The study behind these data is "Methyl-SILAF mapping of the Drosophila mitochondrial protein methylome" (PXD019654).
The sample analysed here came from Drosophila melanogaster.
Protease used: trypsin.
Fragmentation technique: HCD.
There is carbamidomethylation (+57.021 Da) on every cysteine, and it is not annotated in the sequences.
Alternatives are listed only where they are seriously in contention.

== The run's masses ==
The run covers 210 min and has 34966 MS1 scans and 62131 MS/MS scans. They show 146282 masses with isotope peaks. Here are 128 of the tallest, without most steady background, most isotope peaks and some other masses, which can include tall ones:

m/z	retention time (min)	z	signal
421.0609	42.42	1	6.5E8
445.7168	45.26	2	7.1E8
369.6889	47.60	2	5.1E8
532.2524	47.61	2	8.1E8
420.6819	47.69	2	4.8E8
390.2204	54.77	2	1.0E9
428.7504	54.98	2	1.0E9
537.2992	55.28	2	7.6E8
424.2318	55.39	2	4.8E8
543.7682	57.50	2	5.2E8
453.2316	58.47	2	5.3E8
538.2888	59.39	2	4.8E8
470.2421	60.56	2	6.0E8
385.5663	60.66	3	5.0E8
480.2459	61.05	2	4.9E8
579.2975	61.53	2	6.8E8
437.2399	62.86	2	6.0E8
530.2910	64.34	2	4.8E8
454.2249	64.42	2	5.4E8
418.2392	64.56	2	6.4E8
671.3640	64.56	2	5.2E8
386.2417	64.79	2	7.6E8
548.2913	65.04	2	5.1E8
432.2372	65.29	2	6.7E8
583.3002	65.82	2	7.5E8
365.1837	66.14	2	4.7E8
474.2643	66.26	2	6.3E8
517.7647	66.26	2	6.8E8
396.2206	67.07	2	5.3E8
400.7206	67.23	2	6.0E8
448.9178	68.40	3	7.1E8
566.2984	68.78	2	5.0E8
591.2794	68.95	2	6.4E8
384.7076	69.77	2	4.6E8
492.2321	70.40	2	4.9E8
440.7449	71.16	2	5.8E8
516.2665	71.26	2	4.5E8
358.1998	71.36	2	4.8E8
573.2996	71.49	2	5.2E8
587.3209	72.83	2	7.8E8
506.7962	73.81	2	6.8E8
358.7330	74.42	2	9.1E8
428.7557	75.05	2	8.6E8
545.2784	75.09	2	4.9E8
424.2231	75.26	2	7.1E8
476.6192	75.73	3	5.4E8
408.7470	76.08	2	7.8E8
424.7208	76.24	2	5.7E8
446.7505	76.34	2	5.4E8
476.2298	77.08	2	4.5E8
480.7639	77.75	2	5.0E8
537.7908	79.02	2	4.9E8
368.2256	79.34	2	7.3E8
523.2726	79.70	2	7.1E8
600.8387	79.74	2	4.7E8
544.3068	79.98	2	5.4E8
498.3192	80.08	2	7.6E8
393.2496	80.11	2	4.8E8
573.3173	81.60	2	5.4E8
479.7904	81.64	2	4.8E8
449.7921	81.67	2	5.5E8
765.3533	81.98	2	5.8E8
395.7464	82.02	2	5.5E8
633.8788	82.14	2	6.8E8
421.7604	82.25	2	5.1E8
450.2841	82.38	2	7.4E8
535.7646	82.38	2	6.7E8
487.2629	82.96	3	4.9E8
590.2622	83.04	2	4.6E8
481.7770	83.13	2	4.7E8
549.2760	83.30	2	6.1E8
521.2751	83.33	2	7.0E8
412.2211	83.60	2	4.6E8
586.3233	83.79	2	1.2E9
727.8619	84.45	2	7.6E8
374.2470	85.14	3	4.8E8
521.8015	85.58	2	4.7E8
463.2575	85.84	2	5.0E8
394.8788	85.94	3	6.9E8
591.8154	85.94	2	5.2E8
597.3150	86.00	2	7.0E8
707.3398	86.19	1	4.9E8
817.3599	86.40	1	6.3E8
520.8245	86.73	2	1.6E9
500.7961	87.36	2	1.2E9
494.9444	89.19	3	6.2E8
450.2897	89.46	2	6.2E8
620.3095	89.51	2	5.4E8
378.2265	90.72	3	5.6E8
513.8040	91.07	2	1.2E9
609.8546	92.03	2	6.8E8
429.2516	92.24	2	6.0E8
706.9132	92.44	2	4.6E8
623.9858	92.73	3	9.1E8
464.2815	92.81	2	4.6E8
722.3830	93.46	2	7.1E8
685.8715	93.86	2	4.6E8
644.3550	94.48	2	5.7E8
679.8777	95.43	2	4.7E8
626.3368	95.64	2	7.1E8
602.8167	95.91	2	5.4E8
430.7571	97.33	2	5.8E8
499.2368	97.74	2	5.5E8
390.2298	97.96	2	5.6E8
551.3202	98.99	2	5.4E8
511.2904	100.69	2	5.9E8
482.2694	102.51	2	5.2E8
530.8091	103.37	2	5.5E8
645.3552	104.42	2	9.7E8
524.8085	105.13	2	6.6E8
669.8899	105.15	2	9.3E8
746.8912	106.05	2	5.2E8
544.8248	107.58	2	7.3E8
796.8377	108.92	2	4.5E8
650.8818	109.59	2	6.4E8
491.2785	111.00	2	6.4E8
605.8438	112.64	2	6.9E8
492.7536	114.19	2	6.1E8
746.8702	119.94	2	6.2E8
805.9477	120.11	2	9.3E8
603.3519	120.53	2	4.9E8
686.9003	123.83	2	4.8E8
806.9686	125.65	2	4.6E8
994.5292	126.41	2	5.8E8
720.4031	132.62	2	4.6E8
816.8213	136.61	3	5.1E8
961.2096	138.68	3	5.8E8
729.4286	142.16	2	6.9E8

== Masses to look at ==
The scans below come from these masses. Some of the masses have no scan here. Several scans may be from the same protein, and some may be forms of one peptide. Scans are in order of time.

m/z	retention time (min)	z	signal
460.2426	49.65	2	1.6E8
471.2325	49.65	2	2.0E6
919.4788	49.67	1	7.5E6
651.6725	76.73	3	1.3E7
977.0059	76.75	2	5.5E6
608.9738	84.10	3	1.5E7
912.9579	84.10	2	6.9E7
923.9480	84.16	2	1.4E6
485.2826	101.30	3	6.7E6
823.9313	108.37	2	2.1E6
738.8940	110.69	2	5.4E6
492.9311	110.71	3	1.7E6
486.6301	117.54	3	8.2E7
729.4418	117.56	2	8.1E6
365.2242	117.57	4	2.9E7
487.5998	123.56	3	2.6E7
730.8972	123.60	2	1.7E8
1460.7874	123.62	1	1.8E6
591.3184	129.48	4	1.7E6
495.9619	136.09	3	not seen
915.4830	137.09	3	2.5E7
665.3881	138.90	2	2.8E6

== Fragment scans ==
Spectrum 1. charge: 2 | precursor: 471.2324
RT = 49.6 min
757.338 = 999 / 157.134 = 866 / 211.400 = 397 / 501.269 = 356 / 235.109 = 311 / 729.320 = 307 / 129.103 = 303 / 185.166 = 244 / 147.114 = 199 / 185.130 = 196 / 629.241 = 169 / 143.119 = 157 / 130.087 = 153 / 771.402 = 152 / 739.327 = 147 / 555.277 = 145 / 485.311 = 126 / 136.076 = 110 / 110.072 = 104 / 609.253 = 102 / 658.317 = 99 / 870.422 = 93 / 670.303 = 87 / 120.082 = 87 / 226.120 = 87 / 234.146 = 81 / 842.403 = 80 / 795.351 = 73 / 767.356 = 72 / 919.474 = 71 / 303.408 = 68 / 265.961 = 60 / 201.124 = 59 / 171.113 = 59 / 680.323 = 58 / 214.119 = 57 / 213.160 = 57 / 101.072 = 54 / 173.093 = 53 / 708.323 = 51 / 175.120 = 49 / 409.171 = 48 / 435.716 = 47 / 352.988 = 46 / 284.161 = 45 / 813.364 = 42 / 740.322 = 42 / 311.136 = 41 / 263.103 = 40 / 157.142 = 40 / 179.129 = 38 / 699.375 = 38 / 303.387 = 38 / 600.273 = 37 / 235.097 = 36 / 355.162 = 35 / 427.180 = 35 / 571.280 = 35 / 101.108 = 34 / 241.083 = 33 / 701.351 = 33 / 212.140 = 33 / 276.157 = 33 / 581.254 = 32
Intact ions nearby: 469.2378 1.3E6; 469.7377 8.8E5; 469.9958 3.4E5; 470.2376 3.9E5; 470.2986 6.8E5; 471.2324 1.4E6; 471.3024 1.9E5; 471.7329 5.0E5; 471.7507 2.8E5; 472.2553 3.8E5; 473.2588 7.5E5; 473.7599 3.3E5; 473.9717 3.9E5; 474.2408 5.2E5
Peaks accounted for:
y1: 147.114
y2: 234.146
y5: 555.277
y6: 670.303
y7: 757.338
y8: 870.422
y8^2: 435.716
b2: 185.130
b6: 609.253
b7: 708.323
b8: 795.351
y1-H2O: 129.103
y1-NH3: 130.087
y7-H2O: 739.327
a2: 157.134
a6: 581.254
a7: 680.323
a8: 767.356
internal-LS: 201.124
internal-AE[+21.9819]VS: 409.171
K immonium: 101.108
Hits:
#1 ALSDAEVSK plus a sodium ion in place of a proton (+21.982 Da), site not determined [90%]
Source protein: Heat shock 70 kDa protein cognate 5 (Hsc70-5, P29845)

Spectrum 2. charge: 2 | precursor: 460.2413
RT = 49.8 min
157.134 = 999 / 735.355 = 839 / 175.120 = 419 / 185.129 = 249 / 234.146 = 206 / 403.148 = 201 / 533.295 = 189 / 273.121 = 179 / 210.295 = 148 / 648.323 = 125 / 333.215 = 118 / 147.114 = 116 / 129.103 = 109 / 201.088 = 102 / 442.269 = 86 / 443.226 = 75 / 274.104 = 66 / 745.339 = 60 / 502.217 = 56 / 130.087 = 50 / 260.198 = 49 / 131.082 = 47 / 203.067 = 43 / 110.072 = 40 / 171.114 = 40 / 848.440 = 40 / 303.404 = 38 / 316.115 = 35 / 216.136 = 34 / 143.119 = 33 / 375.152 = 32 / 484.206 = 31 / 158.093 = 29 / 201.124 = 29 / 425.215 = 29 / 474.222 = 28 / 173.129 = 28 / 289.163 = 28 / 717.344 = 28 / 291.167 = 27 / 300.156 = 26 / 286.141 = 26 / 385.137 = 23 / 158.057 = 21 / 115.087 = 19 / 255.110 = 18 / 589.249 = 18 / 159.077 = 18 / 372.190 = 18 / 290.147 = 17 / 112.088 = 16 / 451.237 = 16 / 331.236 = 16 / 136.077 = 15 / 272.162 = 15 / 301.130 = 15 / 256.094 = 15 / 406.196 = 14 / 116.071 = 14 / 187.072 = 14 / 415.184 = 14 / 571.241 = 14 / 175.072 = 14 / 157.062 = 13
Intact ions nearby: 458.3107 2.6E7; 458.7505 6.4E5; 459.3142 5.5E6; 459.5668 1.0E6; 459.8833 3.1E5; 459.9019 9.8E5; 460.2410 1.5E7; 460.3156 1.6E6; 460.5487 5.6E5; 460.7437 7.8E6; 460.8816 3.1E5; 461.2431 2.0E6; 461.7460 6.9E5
Against scan 1, the neutral mass is about 21.98 Da lighter. Shared peaks include that scan's b2, y1 and y2. Shifted by that mass: scan 1's y5 to 533.295, y6 to 648.323, y7 to 735.355, y8 to 848.440.
Peaks accounted for:
y1: 147.114
y2: 234.146
y3: 333.215
y5: 533.295
y6: 648.323
y7: 735.355
y8: 848.440
b2: 185.129
b3: 272.162
y1-H2O: 129.103
y1-NH3: 130.087
y2-H2O: 216.136
y7-H2O: 717.344
a2: 157.134
precursor-H2O^2: 451.237
internal-DA-CO: 159.077
internal-LS-CO: 173.129
internal-SD-CO: 175.072
internal-DA: 187.072
internal-AE: 201.088
internal-LS: 201.124
internal-SD: 203.067
internal-SDA-H2O: 256.094
internal-SDA: 274.104
internal-AEV: 300.156
internal-DAE: 316.115
internal-SDAE: 403.148
internal-DAEV: 415.184
Hits:
#1 ALSDAEVSK [99%]
Source protein: Heat shock 70 kDa protein cognate 5 (Hsc70-5, P29845)

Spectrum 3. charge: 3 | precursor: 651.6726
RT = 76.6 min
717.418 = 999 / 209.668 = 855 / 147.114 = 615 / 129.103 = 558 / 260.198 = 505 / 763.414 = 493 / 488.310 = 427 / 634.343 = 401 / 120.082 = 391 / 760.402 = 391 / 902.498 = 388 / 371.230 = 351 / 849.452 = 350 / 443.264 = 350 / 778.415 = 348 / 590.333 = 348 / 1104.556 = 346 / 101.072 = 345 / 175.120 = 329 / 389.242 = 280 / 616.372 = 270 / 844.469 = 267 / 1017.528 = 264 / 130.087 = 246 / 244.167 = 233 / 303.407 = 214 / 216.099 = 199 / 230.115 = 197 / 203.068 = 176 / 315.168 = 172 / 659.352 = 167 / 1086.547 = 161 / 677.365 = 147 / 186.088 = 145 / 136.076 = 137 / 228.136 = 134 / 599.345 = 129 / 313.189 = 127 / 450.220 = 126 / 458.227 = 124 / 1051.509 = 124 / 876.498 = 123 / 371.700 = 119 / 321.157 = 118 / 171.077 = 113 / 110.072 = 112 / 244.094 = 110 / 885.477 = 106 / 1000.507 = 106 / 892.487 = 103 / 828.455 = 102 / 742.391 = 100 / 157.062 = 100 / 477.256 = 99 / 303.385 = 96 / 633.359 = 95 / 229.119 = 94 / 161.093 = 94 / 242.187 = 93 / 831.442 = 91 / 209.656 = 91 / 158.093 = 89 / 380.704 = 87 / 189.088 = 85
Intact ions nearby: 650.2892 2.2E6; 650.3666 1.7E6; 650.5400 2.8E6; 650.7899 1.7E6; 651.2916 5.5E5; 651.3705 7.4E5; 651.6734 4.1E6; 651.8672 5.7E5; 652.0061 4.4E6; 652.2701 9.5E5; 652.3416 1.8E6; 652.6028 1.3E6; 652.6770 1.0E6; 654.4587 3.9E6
Peaks accounted for:
y1: 147.114
y2: 260.198
y3: 389.242
y4: 488.310
y5: 616.372
y6: 717.418
y8: 902.498
y9: 1017.528
y10: 1104.556
b4: 443.264
b5: 590.333
b6: 677.365
b7: 778.415
b8: 849.452
b10: 1051.509
y1-H2O: 129.103
y1-NH3: 130.087
y2-H2O: 242.187
y3-H2O: 371.230
y5-NH3: 599.345
y7-NH3: 828.455
y8-NH3: 885.477
y9-NH3: 1000.507
y10-H2O: 1086.547
b6-H2O: 659.352
b7-H2O: 760.402
b7-H2O^2: 380.704
b8-H2O: 831.442
internal-GQ-CO: 158.093
internal-ST-CO: 161.093
internal-ST-H2O: 171.077
internal-GQ: 186.088
internal-ST: 189.088
internal-SD: 203.068
internal-SQ: 216.099
internal-QV: 228.136
internal-VE: 229.119
internal-QT: 230.115
internal-SQV: 315.168
internal-TQVE: 458.227
Q immonium: 101.072
F immonium: 120.082
Hits:
#1 KSQVFSTASDGQTQVEIK [99%]
Source protein: Heat shock 70 kDa protein cognate 5 (Hsc70-5, P29845)

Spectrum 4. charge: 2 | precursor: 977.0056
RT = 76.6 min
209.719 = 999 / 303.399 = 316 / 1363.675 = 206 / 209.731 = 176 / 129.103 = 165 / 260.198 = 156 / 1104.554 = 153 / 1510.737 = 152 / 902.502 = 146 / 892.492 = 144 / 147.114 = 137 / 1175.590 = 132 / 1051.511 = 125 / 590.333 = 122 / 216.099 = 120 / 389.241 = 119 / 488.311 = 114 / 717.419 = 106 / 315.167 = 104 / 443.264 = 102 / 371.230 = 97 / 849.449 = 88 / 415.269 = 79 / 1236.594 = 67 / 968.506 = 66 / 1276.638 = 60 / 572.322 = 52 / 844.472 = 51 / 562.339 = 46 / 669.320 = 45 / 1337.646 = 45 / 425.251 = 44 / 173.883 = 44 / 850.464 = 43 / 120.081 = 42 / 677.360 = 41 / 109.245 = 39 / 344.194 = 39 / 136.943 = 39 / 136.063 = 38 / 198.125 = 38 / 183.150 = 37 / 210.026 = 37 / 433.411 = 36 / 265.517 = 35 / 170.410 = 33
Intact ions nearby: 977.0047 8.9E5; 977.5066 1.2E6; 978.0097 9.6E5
The same neutral mass as scan 3, at another charge and at about the same time. Shared peaks include that scan's b10, y1, y2, y3, y4, y6, y8 and y10.
Peaks accounted for:
y1: 147.114
y2: 260.198
y3: 389.241
y4: 488.311
y6: 717.419
y8: 902.502
y10: 1104.554
y11: 1175.590
y12: 1276.638
y13: 1363.675
y14: 1510.737
b3: 344.194
b4: 443.264
b5: 590.333
b6: 677.360
b8: 849.449
b10: 1051.511
b12: 1236.594
b13: 1337.646
b13^2: 669.320
y1-H2O: 129.103
y3-H2O: 371.230
b2-H2O: 198.125
b4-H2O: 425.251
b5-H2O: 572.322
a4: 415.269
a5: 562.339
precursor-NH3^2: 968.506
internal-SQ: 216.099
internal-SQV: 315.167
F immonium: 120.081
Hits:
#1 KSQVFSTASDGQTQVEIK [99%]
Source protein: Heat shock 70 kDa protein cognate 5 (Hsc70-5, P29845)

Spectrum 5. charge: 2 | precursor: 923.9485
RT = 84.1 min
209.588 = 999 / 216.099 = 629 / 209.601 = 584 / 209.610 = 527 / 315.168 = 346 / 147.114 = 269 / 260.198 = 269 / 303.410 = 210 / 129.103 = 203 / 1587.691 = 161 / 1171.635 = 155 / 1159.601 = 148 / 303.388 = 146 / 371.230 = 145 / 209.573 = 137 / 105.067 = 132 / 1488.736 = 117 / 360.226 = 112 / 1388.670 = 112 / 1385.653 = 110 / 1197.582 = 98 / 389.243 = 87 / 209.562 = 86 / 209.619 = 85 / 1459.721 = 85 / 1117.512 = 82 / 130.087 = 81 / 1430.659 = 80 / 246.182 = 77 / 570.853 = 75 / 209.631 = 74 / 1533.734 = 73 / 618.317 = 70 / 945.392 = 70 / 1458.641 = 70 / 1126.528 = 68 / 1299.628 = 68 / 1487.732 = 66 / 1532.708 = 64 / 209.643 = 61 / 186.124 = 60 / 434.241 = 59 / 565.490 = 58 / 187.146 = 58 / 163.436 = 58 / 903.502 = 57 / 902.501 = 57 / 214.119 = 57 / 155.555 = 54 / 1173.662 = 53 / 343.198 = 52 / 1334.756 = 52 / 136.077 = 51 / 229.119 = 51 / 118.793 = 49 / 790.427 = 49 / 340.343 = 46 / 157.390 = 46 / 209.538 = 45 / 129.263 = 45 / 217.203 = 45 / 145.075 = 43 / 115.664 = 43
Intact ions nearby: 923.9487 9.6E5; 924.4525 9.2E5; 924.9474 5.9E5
Against scan 3, the neutral mass is about 106.11 Da lighter. Recurring here: that scan's y1, y2, y3 and y8. Moved by the same mass: that scan's b10 to 945.392 (b9 here).
Peaks accounted for:
y1: 147.114
y2: 260.198
y3: 389.243
y8: 902.501
y10: 1126.528
y11: 1197.582
y13: 1385.653
y14: 1532.708
b2: 216.099
b3: 315.168
b9: 945.392
b14: 1458.641
b15: 1587.691
y1-H2O: 129.103
y1-NH3: 130.087
y3-H2O: 371.230
a14: 1430.659
y8 13C: 903.502
Hits:
#1 SQVFSTASDGQTQVEIK, carrying a sodium ion in place of a proton (+21.982 Da) at an undetermined site [90%]
Source protein: Heat shock 70 kDa protein cognate 5 (Hsc70-5, P29845)

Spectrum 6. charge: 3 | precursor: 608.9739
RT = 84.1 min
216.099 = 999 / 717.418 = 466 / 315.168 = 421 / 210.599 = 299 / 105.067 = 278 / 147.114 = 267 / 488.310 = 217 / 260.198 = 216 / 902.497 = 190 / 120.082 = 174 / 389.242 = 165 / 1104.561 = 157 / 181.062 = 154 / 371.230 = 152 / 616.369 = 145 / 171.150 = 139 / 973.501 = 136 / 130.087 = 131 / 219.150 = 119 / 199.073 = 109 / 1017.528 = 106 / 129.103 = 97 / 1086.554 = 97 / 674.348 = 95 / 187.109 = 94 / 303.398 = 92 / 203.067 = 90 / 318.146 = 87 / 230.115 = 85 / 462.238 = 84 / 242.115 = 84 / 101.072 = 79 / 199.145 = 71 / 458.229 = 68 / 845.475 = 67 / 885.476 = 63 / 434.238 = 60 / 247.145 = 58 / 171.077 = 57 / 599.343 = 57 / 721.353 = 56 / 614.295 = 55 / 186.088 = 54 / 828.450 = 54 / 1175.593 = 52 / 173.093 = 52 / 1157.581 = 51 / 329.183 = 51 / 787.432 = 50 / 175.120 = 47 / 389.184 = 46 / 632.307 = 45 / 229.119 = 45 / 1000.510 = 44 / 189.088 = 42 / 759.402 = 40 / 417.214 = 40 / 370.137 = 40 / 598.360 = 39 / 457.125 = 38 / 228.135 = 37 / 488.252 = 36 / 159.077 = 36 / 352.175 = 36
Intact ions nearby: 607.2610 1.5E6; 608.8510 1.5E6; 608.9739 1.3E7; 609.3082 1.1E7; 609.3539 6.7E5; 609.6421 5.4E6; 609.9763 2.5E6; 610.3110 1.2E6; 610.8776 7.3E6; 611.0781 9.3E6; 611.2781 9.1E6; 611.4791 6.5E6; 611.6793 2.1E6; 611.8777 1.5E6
Relative to scan 5, this peptide measures about 21.98 Da lighter. The peaks in common include that scan's b2, b3, y1, y2, y3 and y8. Moved by the same mass: that scan's y10 to 1104.561, y11 to 1175.593.
Peaks accounted for:
y1: 147.114
y2: 260.198
y3: 389.242
y4: 488.310
y5: 616.369
y6: 717.418
y7: 845.475
y8: 902.497
y9: 1017.528
y10: 1104.561
y11: 1175.593
b2: 216.099
b3: 315.168
b4: 462.238
b7: 721.353
y1-H2O: 129.103
y1-NH3: 130.087
y3-H2O: 371.230
y5-H2O: 598.360
y5-NH3: 599.343
y7-NH3: 828.450
y8-NH3: 885.476
y10-H2O: 1086.554
y11-H2O: 1157.581
b2-NH3: 199.073
b6-H2O: 632.307
internal-AS: 159.077
internal-ST-H2O: 171.077
internal-TA: 173.093
internal-GQ: 186.088
internal-ST: 189.088
internal-SD: 203.067
internal-VF-CO: 219.150
internal-QV: 228.135
internal-VE: 229.119
internal-QT: 230.115
internal-VF: 247.145
internal-TQV: 329.183
internal-TQVE: 458.229
Q immonium: 101.072
F immonium: 120.082
Hits:
#1 SQVFSTASDGQTQVEIK [99%]
Source protein: Heat shock 70 kDa protein cognate 5 (Hsc70-5, P29845)

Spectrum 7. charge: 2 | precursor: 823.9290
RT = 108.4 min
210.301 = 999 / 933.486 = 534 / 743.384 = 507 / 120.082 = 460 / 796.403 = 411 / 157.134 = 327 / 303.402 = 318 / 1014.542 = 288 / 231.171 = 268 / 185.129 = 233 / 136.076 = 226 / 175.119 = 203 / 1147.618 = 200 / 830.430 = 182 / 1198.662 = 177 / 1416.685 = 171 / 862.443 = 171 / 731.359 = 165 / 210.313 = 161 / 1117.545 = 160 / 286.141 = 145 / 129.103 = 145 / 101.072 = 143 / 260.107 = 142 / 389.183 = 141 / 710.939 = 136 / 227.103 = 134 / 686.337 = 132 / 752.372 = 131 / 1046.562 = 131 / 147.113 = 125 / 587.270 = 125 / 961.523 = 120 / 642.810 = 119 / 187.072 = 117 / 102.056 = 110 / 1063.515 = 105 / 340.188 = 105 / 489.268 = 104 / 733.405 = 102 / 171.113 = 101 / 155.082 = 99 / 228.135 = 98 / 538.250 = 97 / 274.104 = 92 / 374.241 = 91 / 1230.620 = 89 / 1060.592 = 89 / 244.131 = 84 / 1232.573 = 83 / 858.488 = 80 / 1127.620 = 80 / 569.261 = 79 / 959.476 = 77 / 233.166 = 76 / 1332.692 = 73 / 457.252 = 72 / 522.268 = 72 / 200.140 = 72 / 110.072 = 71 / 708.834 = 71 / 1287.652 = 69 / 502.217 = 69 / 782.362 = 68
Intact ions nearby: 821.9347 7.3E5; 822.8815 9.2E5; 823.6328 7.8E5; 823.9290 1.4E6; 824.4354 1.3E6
Relative to scan 2, the neutral mass is about 727.38 Da heavier. Recurring here: scan 2's b2. Shifted by that mass: scan 2's y2 to 961.523 (y9 here), y3 to 1060.592 (y10 here).
Peaks accounted for:
y2: 231.171
y9: 961.523
y10: 1060.592
b2: 185.129
b6: 587.270
b7: 686.337
b11: 1117.545
b12: 1230.620
b13: 1287.652
b14: 1416.685
b6-H2O: 569.261
a2: 157.134
E immonium: 102.056
Hits:
#1 ALSDAEVSKSEIGEVL [90%]
Source protein: Heat shock 70 kDa protein cognate 5 (Hsc70-5, P29845)

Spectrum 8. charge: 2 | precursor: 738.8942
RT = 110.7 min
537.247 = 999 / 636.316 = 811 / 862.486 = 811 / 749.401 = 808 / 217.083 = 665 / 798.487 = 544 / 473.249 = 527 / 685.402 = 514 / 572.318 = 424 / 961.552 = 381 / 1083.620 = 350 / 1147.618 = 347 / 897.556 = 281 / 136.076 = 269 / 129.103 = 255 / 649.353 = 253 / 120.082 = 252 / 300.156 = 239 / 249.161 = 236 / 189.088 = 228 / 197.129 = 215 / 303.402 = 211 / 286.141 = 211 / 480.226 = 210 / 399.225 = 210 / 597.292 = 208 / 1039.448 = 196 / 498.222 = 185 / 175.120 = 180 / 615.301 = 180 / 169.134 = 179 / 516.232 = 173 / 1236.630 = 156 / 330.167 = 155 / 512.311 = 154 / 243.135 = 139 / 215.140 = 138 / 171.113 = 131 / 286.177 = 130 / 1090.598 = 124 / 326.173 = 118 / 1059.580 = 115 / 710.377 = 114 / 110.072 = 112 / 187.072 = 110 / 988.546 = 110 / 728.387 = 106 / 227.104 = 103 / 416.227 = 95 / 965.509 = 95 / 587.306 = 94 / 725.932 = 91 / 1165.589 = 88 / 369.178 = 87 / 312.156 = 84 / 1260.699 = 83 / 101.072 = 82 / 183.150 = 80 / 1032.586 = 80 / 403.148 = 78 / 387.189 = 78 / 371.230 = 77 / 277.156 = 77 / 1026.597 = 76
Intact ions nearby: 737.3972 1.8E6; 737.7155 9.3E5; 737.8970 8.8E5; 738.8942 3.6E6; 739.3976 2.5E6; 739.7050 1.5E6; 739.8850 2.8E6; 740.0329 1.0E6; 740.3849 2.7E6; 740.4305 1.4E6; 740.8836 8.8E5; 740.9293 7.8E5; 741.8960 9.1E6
Peaks accounted for:
y1: 175.120
y4: 480.226
y5: 537.247
y6: 636.316
y7: 749.401
y8: 862.486
y9: 961.552
y10: 1090.598
y11: 1147.618
y12: 1260.699
b2: 217.083
b3: 330.167
b4: 387.189
b5: 516.232
b6: 615.301
b7: 728.387
y4-CH4SO: 416.227
y5-CH4SO: 473.249
y6-CH4SO: 572.318
y7-CH4SO: 685.402
y8-CH4SO: 798.487
y9-CH4SO: 897.556
y10-CH4SO: 1026.597
y11-CH4SO: 1083.620
b3-H2O: 312.156
b4-H2O: 369.178
b5-H2O: 498.222
b6-H2O: 597.292
b7-H2O: 710.377
a2: 189.088
a6: 587.306
internal-IG: 171.113
internal-GE: 187.072
internal-EI-CO: 215.140
internal-EI: 243.135
internal-GEV: 286.141
internal-EIG: 300.156
internal-IGEV: 399.225
Hits:
#1 SEIGEVLLVGGM[+15.9949]TR [99%]
Source protein: Heat shock 70 kDa protein cognate 5 (Hsc70-5, P29845)

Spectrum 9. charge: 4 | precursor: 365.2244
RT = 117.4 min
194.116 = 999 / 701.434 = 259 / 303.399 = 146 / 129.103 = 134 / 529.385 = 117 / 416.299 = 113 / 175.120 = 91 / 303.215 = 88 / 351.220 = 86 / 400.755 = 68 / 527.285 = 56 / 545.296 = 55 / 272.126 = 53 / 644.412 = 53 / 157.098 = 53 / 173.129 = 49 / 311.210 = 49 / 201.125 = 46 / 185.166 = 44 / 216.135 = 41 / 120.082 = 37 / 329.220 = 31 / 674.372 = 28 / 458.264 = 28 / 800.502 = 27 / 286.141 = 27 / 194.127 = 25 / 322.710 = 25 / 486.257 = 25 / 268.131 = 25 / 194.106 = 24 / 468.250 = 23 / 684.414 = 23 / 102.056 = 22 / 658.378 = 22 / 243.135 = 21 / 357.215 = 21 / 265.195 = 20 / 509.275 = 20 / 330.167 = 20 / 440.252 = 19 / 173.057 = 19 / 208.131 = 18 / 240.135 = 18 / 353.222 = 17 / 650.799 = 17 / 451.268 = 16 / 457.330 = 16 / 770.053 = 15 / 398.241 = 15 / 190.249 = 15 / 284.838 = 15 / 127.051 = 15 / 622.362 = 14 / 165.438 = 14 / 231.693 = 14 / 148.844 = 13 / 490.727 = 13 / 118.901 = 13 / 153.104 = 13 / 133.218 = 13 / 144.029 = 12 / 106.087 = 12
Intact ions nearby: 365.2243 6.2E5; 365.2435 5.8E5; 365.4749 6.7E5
Peaks accounted for:
y1: 175.120
y2: 303.215
y3: 416.299
y4: 529.385
y4^2: 265.195
y5: 644.412
y5^2: 322.710
y6: 701.434
y6^2: 351.220
y7: 800.502
y7^2: 400.755
b2: 216.135
b3: 329.220
b4: 458.264
b5: 545.296
b6: 658.378
y6-NH3: 684.414
b3-H2O: 311.210
b4-H2O: 440.252
b5-H2O: 527.285
internal-VGD: 272.126
internal-GDL: 286.141
internal-LES: 330.167
internal-SLVG: 357.215
E immonium: 102.056
Hits:
#1 SKLESLVGDLIKR [99%]
Source protein: Heat shock 70 kDa protein cognate 5 (Hsc70-5, P29845)

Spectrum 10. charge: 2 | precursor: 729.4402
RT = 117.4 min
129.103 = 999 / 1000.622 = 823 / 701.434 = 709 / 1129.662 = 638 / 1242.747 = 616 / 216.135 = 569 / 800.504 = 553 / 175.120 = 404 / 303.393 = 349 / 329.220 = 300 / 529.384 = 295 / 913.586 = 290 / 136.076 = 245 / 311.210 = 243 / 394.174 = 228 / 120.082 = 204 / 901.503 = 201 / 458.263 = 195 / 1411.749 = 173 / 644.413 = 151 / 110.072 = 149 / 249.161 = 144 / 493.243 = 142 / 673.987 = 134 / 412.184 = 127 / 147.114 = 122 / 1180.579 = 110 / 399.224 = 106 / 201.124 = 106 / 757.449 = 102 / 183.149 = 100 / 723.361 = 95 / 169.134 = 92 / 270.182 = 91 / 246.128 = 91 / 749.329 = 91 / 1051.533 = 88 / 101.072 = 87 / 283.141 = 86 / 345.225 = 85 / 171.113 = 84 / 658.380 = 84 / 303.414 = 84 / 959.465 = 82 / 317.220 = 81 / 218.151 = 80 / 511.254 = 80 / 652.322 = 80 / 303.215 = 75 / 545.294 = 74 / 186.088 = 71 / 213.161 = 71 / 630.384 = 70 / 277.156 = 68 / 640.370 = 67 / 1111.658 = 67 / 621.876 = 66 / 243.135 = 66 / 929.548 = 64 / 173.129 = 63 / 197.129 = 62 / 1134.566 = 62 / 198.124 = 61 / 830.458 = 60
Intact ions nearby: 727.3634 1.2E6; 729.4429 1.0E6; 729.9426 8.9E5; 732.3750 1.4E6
Same neutral mass as scan 9, in a different charge state and at about the same time. The peaks in common include that scan's b5, b6, y1, y2, y4, y5, y6 and y7.
Peaks accounted for:
y1: 175.120
y2: 303.215
y4: 529.384
y5: 644.413
y6: 701.434
y7: 800.504
y8: 913.586
y9: 1000.622
y10: 1129.662
y11: 1242.747
y11^2: 621.876
b2: 216.135
b3: 329.220
b4: 458.263
b5: 545.294
b6: 658.380
b7: 757.449
y10-H2O: 1111.658
b2-H2O: 198.124
b3-H2O: 311.210
b6-H2O: 640.370
b8-NH3^2: 399.224
a6: 630.384
internal-SL-CO: 173.129
internal-SL: 201.124
internal-LV: 213.161
internal-LE: 243.135
internal-LVG: 270.182
Hits:
#1 SKLESLVGDLIKR [99%]
Source protein: Heat shock 70 kDa protein cognate 5 (Hsc70-5, P29845)

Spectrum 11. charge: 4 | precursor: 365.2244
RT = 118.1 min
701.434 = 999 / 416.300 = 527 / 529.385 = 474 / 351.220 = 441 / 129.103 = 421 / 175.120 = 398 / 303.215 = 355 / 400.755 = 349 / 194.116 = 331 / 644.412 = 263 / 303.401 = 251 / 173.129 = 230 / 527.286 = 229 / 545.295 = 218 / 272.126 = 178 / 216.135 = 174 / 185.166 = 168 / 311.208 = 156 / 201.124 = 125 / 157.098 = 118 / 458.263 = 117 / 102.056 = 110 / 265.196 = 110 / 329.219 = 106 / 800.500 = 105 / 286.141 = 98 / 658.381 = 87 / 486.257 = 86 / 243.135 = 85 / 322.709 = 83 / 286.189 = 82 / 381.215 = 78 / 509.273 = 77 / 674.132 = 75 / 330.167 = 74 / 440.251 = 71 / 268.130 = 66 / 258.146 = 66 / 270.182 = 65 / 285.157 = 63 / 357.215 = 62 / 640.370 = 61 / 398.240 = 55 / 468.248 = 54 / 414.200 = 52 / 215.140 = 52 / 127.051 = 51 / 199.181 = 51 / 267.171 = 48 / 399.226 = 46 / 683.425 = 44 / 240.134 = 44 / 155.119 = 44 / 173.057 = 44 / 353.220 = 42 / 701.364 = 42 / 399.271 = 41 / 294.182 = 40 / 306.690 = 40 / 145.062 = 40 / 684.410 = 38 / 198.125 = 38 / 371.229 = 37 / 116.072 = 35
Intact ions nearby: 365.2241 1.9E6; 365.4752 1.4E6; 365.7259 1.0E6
Same precursor as scan 9. The peaks in common include scan 9's y4, y4^2, y5, y5^2, y6, y6^2, y7 and y7^2.
Peaks accounted for:
y1: 175.120
y2: 303.215
y3: 416.300
y4: 529.385
y4^2: 265.196
y5: 644.412
y5^2: 322.709
y6: 701.434
y6^2: 351.220
y7: 800.500
y7^2: 400.755
b2: 216.135
b3: 329.219
b4: 458.263
b5: 545.295
b6: 658.381
y2-NH3: 286.189
y3-NH3: 399.271
y6-H2O: 683.425
y6-NH3: 684.410
b2-H2O: 198.125
b3-H2O: 311.208
b4-H2O: 440.251
b5-H2O: 527.286
b6-H2O: 640.370
b8-NH3^2: 399.226
internal-VG-CO: 129.103
internal-GD-CO: 145.062
internal-VG: 157.098
internal-GD: 173.057
internal-SL-CO: 173.129
internal-SL: 201.124
internal-LE-CO: 215.140
internal-LE: 243.135
internal-LVG: 270.182
internal-VGD: 272.126
internal-GDL: 286.141
internal-LES: 330.167
internal-KLE-H2O: 353.220
internal-SLVG: 357.215
internal-KLE: 371.229
E immonium: 102.056
Hits:
#1 SKLESLVGDLIKR [99%]
Source protein: Heat shock 70 kDa protein cognate 5 (Hsc70-5, P29845)

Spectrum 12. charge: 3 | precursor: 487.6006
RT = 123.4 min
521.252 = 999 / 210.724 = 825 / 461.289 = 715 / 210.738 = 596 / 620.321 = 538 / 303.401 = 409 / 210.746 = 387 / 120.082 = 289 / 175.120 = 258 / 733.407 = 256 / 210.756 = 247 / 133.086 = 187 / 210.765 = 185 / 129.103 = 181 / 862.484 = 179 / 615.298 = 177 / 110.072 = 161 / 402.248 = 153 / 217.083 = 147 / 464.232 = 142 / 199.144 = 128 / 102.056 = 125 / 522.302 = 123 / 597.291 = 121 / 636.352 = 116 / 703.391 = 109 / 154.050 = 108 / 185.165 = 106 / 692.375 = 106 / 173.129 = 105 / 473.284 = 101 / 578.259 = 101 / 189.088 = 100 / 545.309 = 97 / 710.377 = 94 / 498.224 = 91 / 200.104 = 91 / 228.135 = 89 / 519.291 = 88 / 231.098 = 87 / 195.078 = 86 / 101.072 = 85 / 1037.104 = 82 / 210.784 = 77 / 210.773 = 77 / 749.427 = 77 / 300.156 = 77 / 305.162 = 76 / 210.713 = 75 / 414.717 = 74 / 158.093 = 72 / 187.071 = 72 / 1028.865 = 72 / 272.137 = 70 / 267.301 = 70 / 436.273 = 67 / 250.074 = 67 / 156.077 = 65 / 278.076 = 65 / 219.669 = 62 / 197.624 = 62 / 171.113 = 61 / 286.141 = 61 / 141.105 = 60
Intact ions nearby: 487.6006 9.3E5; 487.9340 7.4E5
Relative to scan 8, this peptide measures about 15.99 Da lighter. The peaks in common include scan 8's b2, b6 and y1. Moved by the same mass: scan 8's y4 to 464.232, y5 to 521.252, y6 to 620.321, y7 to 733.407.
Peaks accounted for:
y1: 175.120
y4: 464.232
y5: 521.252
y6: 620.321
y7: 733.407
y9^2: 473.284
b2: 217.083
b6: 615.298
y1-NH3: 158.093
b5-H2O: 498.224
b6-H2O: 597.291
b7-H2O: 710.377
a2: 189.088
internal-GEV: 286.141
internal-EIG: 300.156
E immonium: 102.056
Hits:
#1 SEIGEVLLVGGMTR [99%]
Source protein: Heat shock 70 kDa protein cognate 5 (Hsc70-5, P29845)

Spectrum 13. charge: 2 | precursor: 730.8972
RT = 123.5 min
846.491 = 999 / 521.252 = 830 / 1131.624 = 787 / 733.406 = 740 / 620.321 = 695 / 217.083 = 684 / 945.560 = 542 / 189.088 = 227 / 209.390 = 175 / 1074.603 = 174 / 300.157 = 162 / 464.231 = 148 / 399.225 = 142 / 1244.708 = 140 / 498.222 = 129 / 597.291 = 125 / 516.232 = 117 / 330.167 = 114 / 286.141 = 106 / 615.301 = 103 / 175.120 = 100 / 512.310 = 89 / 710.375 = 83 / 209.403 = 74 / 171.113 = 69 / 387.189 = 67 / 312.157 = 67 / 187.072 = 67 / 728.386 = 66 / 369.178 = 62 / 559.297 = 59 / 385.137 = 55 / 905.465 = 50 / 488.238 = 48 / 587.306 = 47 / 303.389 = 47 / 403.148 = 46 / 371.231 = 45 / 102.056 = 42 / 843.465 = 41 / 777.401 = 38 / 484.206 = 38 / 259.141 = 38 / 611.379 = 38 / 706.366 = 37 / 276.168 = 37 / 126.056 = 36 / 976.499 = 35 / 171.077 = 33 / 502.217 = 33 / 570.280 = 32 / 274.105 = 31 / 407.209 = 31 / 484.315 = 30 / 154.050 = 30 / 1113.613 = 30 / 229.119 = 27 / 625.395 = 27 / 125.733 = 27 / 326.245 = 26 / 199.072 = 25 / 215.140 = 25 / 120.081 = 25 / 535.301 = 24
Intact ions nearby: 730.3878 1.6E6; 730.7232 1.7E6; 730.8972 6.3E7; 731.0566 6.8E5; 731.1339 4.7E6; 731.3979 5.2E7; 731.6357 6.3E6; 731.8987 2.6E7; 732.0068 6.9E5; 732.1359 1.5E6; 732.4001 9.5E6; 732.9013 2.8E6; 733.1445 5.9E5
Same neutral mass as scan 12, in a different charge state and at about the same time. The peaks in common include that scan's b2, b6, y1, y4, y5, y6 and y7.
Peaks accounted for:
y1: 175.120
y2: 276.168
y3: 407.209
y4: 464.231
y5: 521.252
y6: 620.321
y7: 733.406
y8: 846.491
y9: 945.560
y10: 1074.603
y11: 1131.624
y12: 1244.708
b2: 217.083
b3: 330.167
b4: 387.189
b5: 516.232
b6: 615.301
b7: 728.386
y2-NH3: 259.141
y11-H2O: 1113.613
b2-H2O: 199.072
b3-H2O: 312.157
b4-H2O: 369.178
b5-H2O: 498.222
b6-H2O: 597.291
b7-H2O: 710.375
a2: 189.088
a5: 488.238
a6: 587.306
internal-IG: 171.113
internal-GE: 187.072
internal-EV: 229.119
internal-GEV: 286.141
internal-EIG: 300.157
internal-VLL: 326.245
internal-IGEV: 399.225
E immonium: 102.056
Hits:
#1 SEIGEVLLVGGMTR [99%]
Source protein: Heat shock 70 kDa protein cognate 5 (Hsc70-5, P29845)
Further peaks fit a co-eluting peptide: NHGIILGDANKENTLNQLAGAAFGAAGQR (4+, m/z 731.14): b5 535.301, y6 559.297, y7 706.366, y8 777.401, y10 905.465, y11 976.499

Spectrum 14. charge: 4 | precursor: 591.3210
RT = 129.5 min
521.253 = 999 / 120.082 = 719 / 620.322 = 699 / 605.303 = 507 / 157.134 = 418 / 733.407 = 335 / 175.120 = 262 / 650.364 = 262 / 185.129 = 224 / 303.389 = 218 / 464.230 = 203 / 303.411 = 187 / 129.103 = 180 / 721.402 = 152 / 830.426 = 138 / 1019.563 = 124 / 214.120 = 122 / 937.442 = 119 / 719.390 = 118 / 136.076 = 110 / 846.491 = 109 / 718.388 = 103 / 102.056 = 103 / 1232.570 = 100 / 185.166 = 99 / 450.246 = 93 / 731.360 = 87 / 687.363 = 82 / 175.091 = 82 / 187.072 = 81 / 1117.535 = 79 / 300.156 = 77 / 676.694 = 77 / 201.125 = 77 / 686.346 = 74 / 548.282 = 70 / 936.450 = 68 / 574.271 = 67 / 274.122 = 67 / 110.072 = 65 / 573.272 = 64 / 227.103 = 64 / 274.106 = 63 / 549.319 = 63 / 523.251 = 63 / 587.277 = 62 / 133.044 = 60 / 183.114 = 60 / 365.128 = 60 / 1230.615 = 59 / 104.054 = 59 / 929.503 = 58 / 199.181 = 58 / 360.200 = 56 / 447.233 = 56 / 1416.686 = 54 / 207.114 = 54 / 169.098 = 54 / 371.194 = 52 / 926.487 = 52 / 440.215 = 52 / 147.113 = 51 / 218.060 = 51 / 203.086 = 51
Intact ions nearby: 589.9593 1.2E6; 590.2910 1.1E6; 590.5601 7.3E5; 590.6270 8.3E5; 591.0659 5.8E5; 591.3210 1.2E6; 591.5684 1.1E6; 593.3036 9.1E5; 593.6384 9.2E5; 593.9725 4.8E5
Peaks accounted for:
y1: 175.120
y4: 464.230
y5: 521.253
y6: 620.322
y7: 733.407
y8: 846.491
b2: 185.129
b6: 587.277
b7: 686.346
b11: 1117.535
b12: 1230.615
b14: 1416.686
b5-H2O: 440.215
a2: 157.134
internal-LS-H2O: 183.114
internal-DA: 187.072
internal-LS: 201.125
internal-VGG: 214.120
internal-SDA: 274.106
internal-AEV: 300.156
E immonium: 102.056
M immonium: 104.054
Hits:
#1 ALSDAEVSKSEIGEVLLVGGMTR via the M+1 peak [99%]
Source protein: Heat shock 70 kDa protein cognate 5 (Hsc70-5, P29845)

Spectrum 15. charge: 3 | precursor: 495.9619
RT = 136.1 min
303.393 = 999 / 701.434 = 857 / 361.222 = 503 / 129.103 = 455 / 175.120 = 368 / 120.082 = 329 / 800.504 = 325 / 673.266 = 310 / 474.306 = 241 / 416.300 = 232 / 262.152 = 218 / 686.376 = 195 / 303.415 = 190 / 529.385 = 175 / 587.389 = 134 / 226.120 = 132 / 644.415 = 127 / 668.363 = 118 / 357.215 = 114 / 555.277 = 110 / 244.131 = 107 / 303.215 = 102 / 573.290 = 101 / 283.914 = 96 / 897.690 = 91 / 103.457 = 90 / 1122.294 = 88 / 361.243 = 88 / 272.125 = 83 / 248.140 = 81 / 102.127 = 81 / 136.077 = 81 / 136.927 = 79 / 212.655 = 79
Compared with scan 9, this peptide measures about 28.00 Da heavier. Shared peaks include that scan's y1, y2, y3, y4, y5, y6 and y7. Moved by the same mass: scan 9's b2 to 244.131, b3 to 357.215, b5 to 573.290, b6 to 686.376.
Peaks accounted for:
y1: 175.120
y2: 303.215
y3: 416.300
y4: 529.385
y5: 644.415
y6: 701.434
y7: 800.504
b2: 244.131
b3: 357.215
b5: 573.290
b6: 686.376
b2-H2O: 226.120
b5-H2O: 555.277
b6-H2O: 668.363
internal-VGD: 272.125
Hits:
#1 [+27.9949]-SKLESLVGDLIKR [90%]
Source protein: Heat shock 70 kDa protein cognate 5 (Hsc70-5, P29845)

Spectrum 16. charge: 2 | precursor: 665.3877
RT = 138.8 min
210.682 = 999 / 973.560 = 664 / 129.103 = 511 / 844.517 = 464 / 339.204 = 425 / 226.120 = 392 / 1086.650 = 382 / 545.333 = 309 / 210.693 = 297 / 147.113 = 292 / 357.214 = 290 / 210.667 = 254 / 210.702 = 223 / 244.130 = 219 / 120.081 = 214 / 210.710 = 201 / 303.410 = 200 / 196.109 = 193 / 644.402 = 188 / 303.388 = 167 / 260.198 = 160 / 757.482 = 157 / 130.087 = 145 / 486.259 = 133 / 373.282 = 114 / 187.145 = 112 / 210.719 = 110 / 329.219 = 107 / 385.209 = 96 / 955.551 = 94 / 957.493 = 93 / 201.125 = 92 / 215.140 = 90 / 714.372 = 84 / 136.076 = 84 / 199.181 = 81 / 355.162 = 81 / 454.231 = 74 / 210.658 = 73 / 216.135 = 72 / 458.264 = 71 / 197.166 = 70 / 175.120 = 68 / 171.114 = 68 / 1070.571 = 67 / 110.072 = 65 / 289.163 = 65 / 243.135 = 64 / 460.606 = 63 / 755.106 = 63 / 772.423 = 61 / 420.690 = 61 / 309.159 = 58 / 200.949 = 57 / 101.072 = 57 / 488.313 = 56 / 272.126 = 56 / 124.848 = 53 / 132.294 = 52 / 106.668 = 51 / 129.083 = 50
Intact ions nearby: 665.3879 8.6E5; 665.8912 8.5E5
Compared with scan 15, the neutral mass is about 156.10 Da lighter. Shared peaks include scan 15's b2 and b3. Shifted by that mass: that scan's y2 to 147.113 (y1 here), y3 to 260.198 (y2 here), y4 to 373.282 (y3 here), y5 to 488.313 (y4 here), y6 to 545.333 (y5 here).
Peaks accounted for:
y1: 147.113
y2: 260.198
y3: 373.282
y4: 488.313
y5: 545.333
y6: 644.402
y7: 757.482
y8: 844.517
y9: 973.560
y10: 1086.650
b2: 244.130
b3: 357.214
b4: 486.259
b9: 957.493
b10: 1070.571
y1-H2O: 129.103
y1-NH3: 130.087
y9-H2O: 955.551
b2-H2O: 226.120
b3-H2O: 339.204
a2: 216.135
a3: 329.219
a4: 458.264
internal-SL: 201.125
internal-LE-CO: 215.140
internal-LE: 243.135
internal-VGD: 272.126
internal-LVGD: 385.209
Hits:
#1 [+27.9949]-SKLESLVGDLIK [90%]
Source protein: Heat shock 70 kDa protein cognate 5 (Hsc70-5, P29845)

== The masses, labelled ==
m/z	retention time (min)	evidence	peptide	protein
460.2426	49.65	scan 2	ALSDAEVSK	Hsc70-5
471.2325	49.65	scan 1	ALSDAEVSK with a sodium ion in place of a proton (+21.982 Da) (unlocalised)	Hsc70-5
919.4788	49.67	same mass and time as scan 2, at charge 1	ALSDAEVSK	Hsc70-5
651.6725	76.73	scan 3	KSQVFSTASDGQTQVEIK	Hsc70-5
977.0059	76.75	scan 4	KSQVFSTASDGQTQVEIK	Hsc70-5
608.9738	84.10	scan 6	SQVFSTASDGQTQVEIK	Hsc70-5
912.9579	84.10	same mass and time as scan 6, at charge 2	SQVFSTASDGQTQVEIK	Hsc70-5
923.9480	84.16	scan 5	SQVFSTASDGQTQVEIK and a sodium ion in place of a proton (+21.982 Da), position not fixed by the fragments	Hsc70-5
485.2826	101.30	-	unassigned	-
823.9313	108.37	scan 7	ALSDAEVSKSEIGEVL	Hsc70-5
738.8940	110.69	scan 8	SEIGEVLLVGGM[+15.9949]TR	Hsc70-5
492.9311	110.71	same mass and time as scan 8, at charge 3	SEIGEVLLVGGM[+15.9949]TR	Hsc70-5
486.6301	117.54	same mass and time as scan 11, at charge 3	SKLESLVGDLIKR	Hsc70-5
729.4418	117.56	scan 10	SKLESLVGDLIKR	Hsc70-5
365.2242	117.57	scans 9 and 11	SKLESLVGDLIKR	Hsc70-5
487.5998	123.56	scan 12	SEIGEVLLVGGMTR	Hsc70-5
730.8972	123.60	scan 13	SEIGEVLLVGGMTR	Hsc70-5
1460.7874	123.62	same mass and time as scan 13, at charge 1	SEIGEVLLVGGMTR	Hsc70-5
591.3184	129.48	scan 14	ALSDAEVSKSEIGEVLLVGGMTR via the M+1 peak	Hsc70-5
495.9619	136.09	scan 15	[+27.9949]-SKLESLVGDLIKR	Hsc70-5
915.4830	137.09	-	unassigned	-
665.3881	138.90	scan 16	[+27.9949]-SKLESLVGDLIK	Hsc70-5

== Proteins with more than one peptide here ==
- Scans 1, 2, 3, 4, 5, 6, 7, 8, 9, 10, 11, 12, 13, 14, 15 and 16: 8 peptides of Heat shock 70 kDa protein cognate 5 (Hsc70-5, P29845). These scans cover residues 349-361, 369-391 and 468-485 of its 686 residues.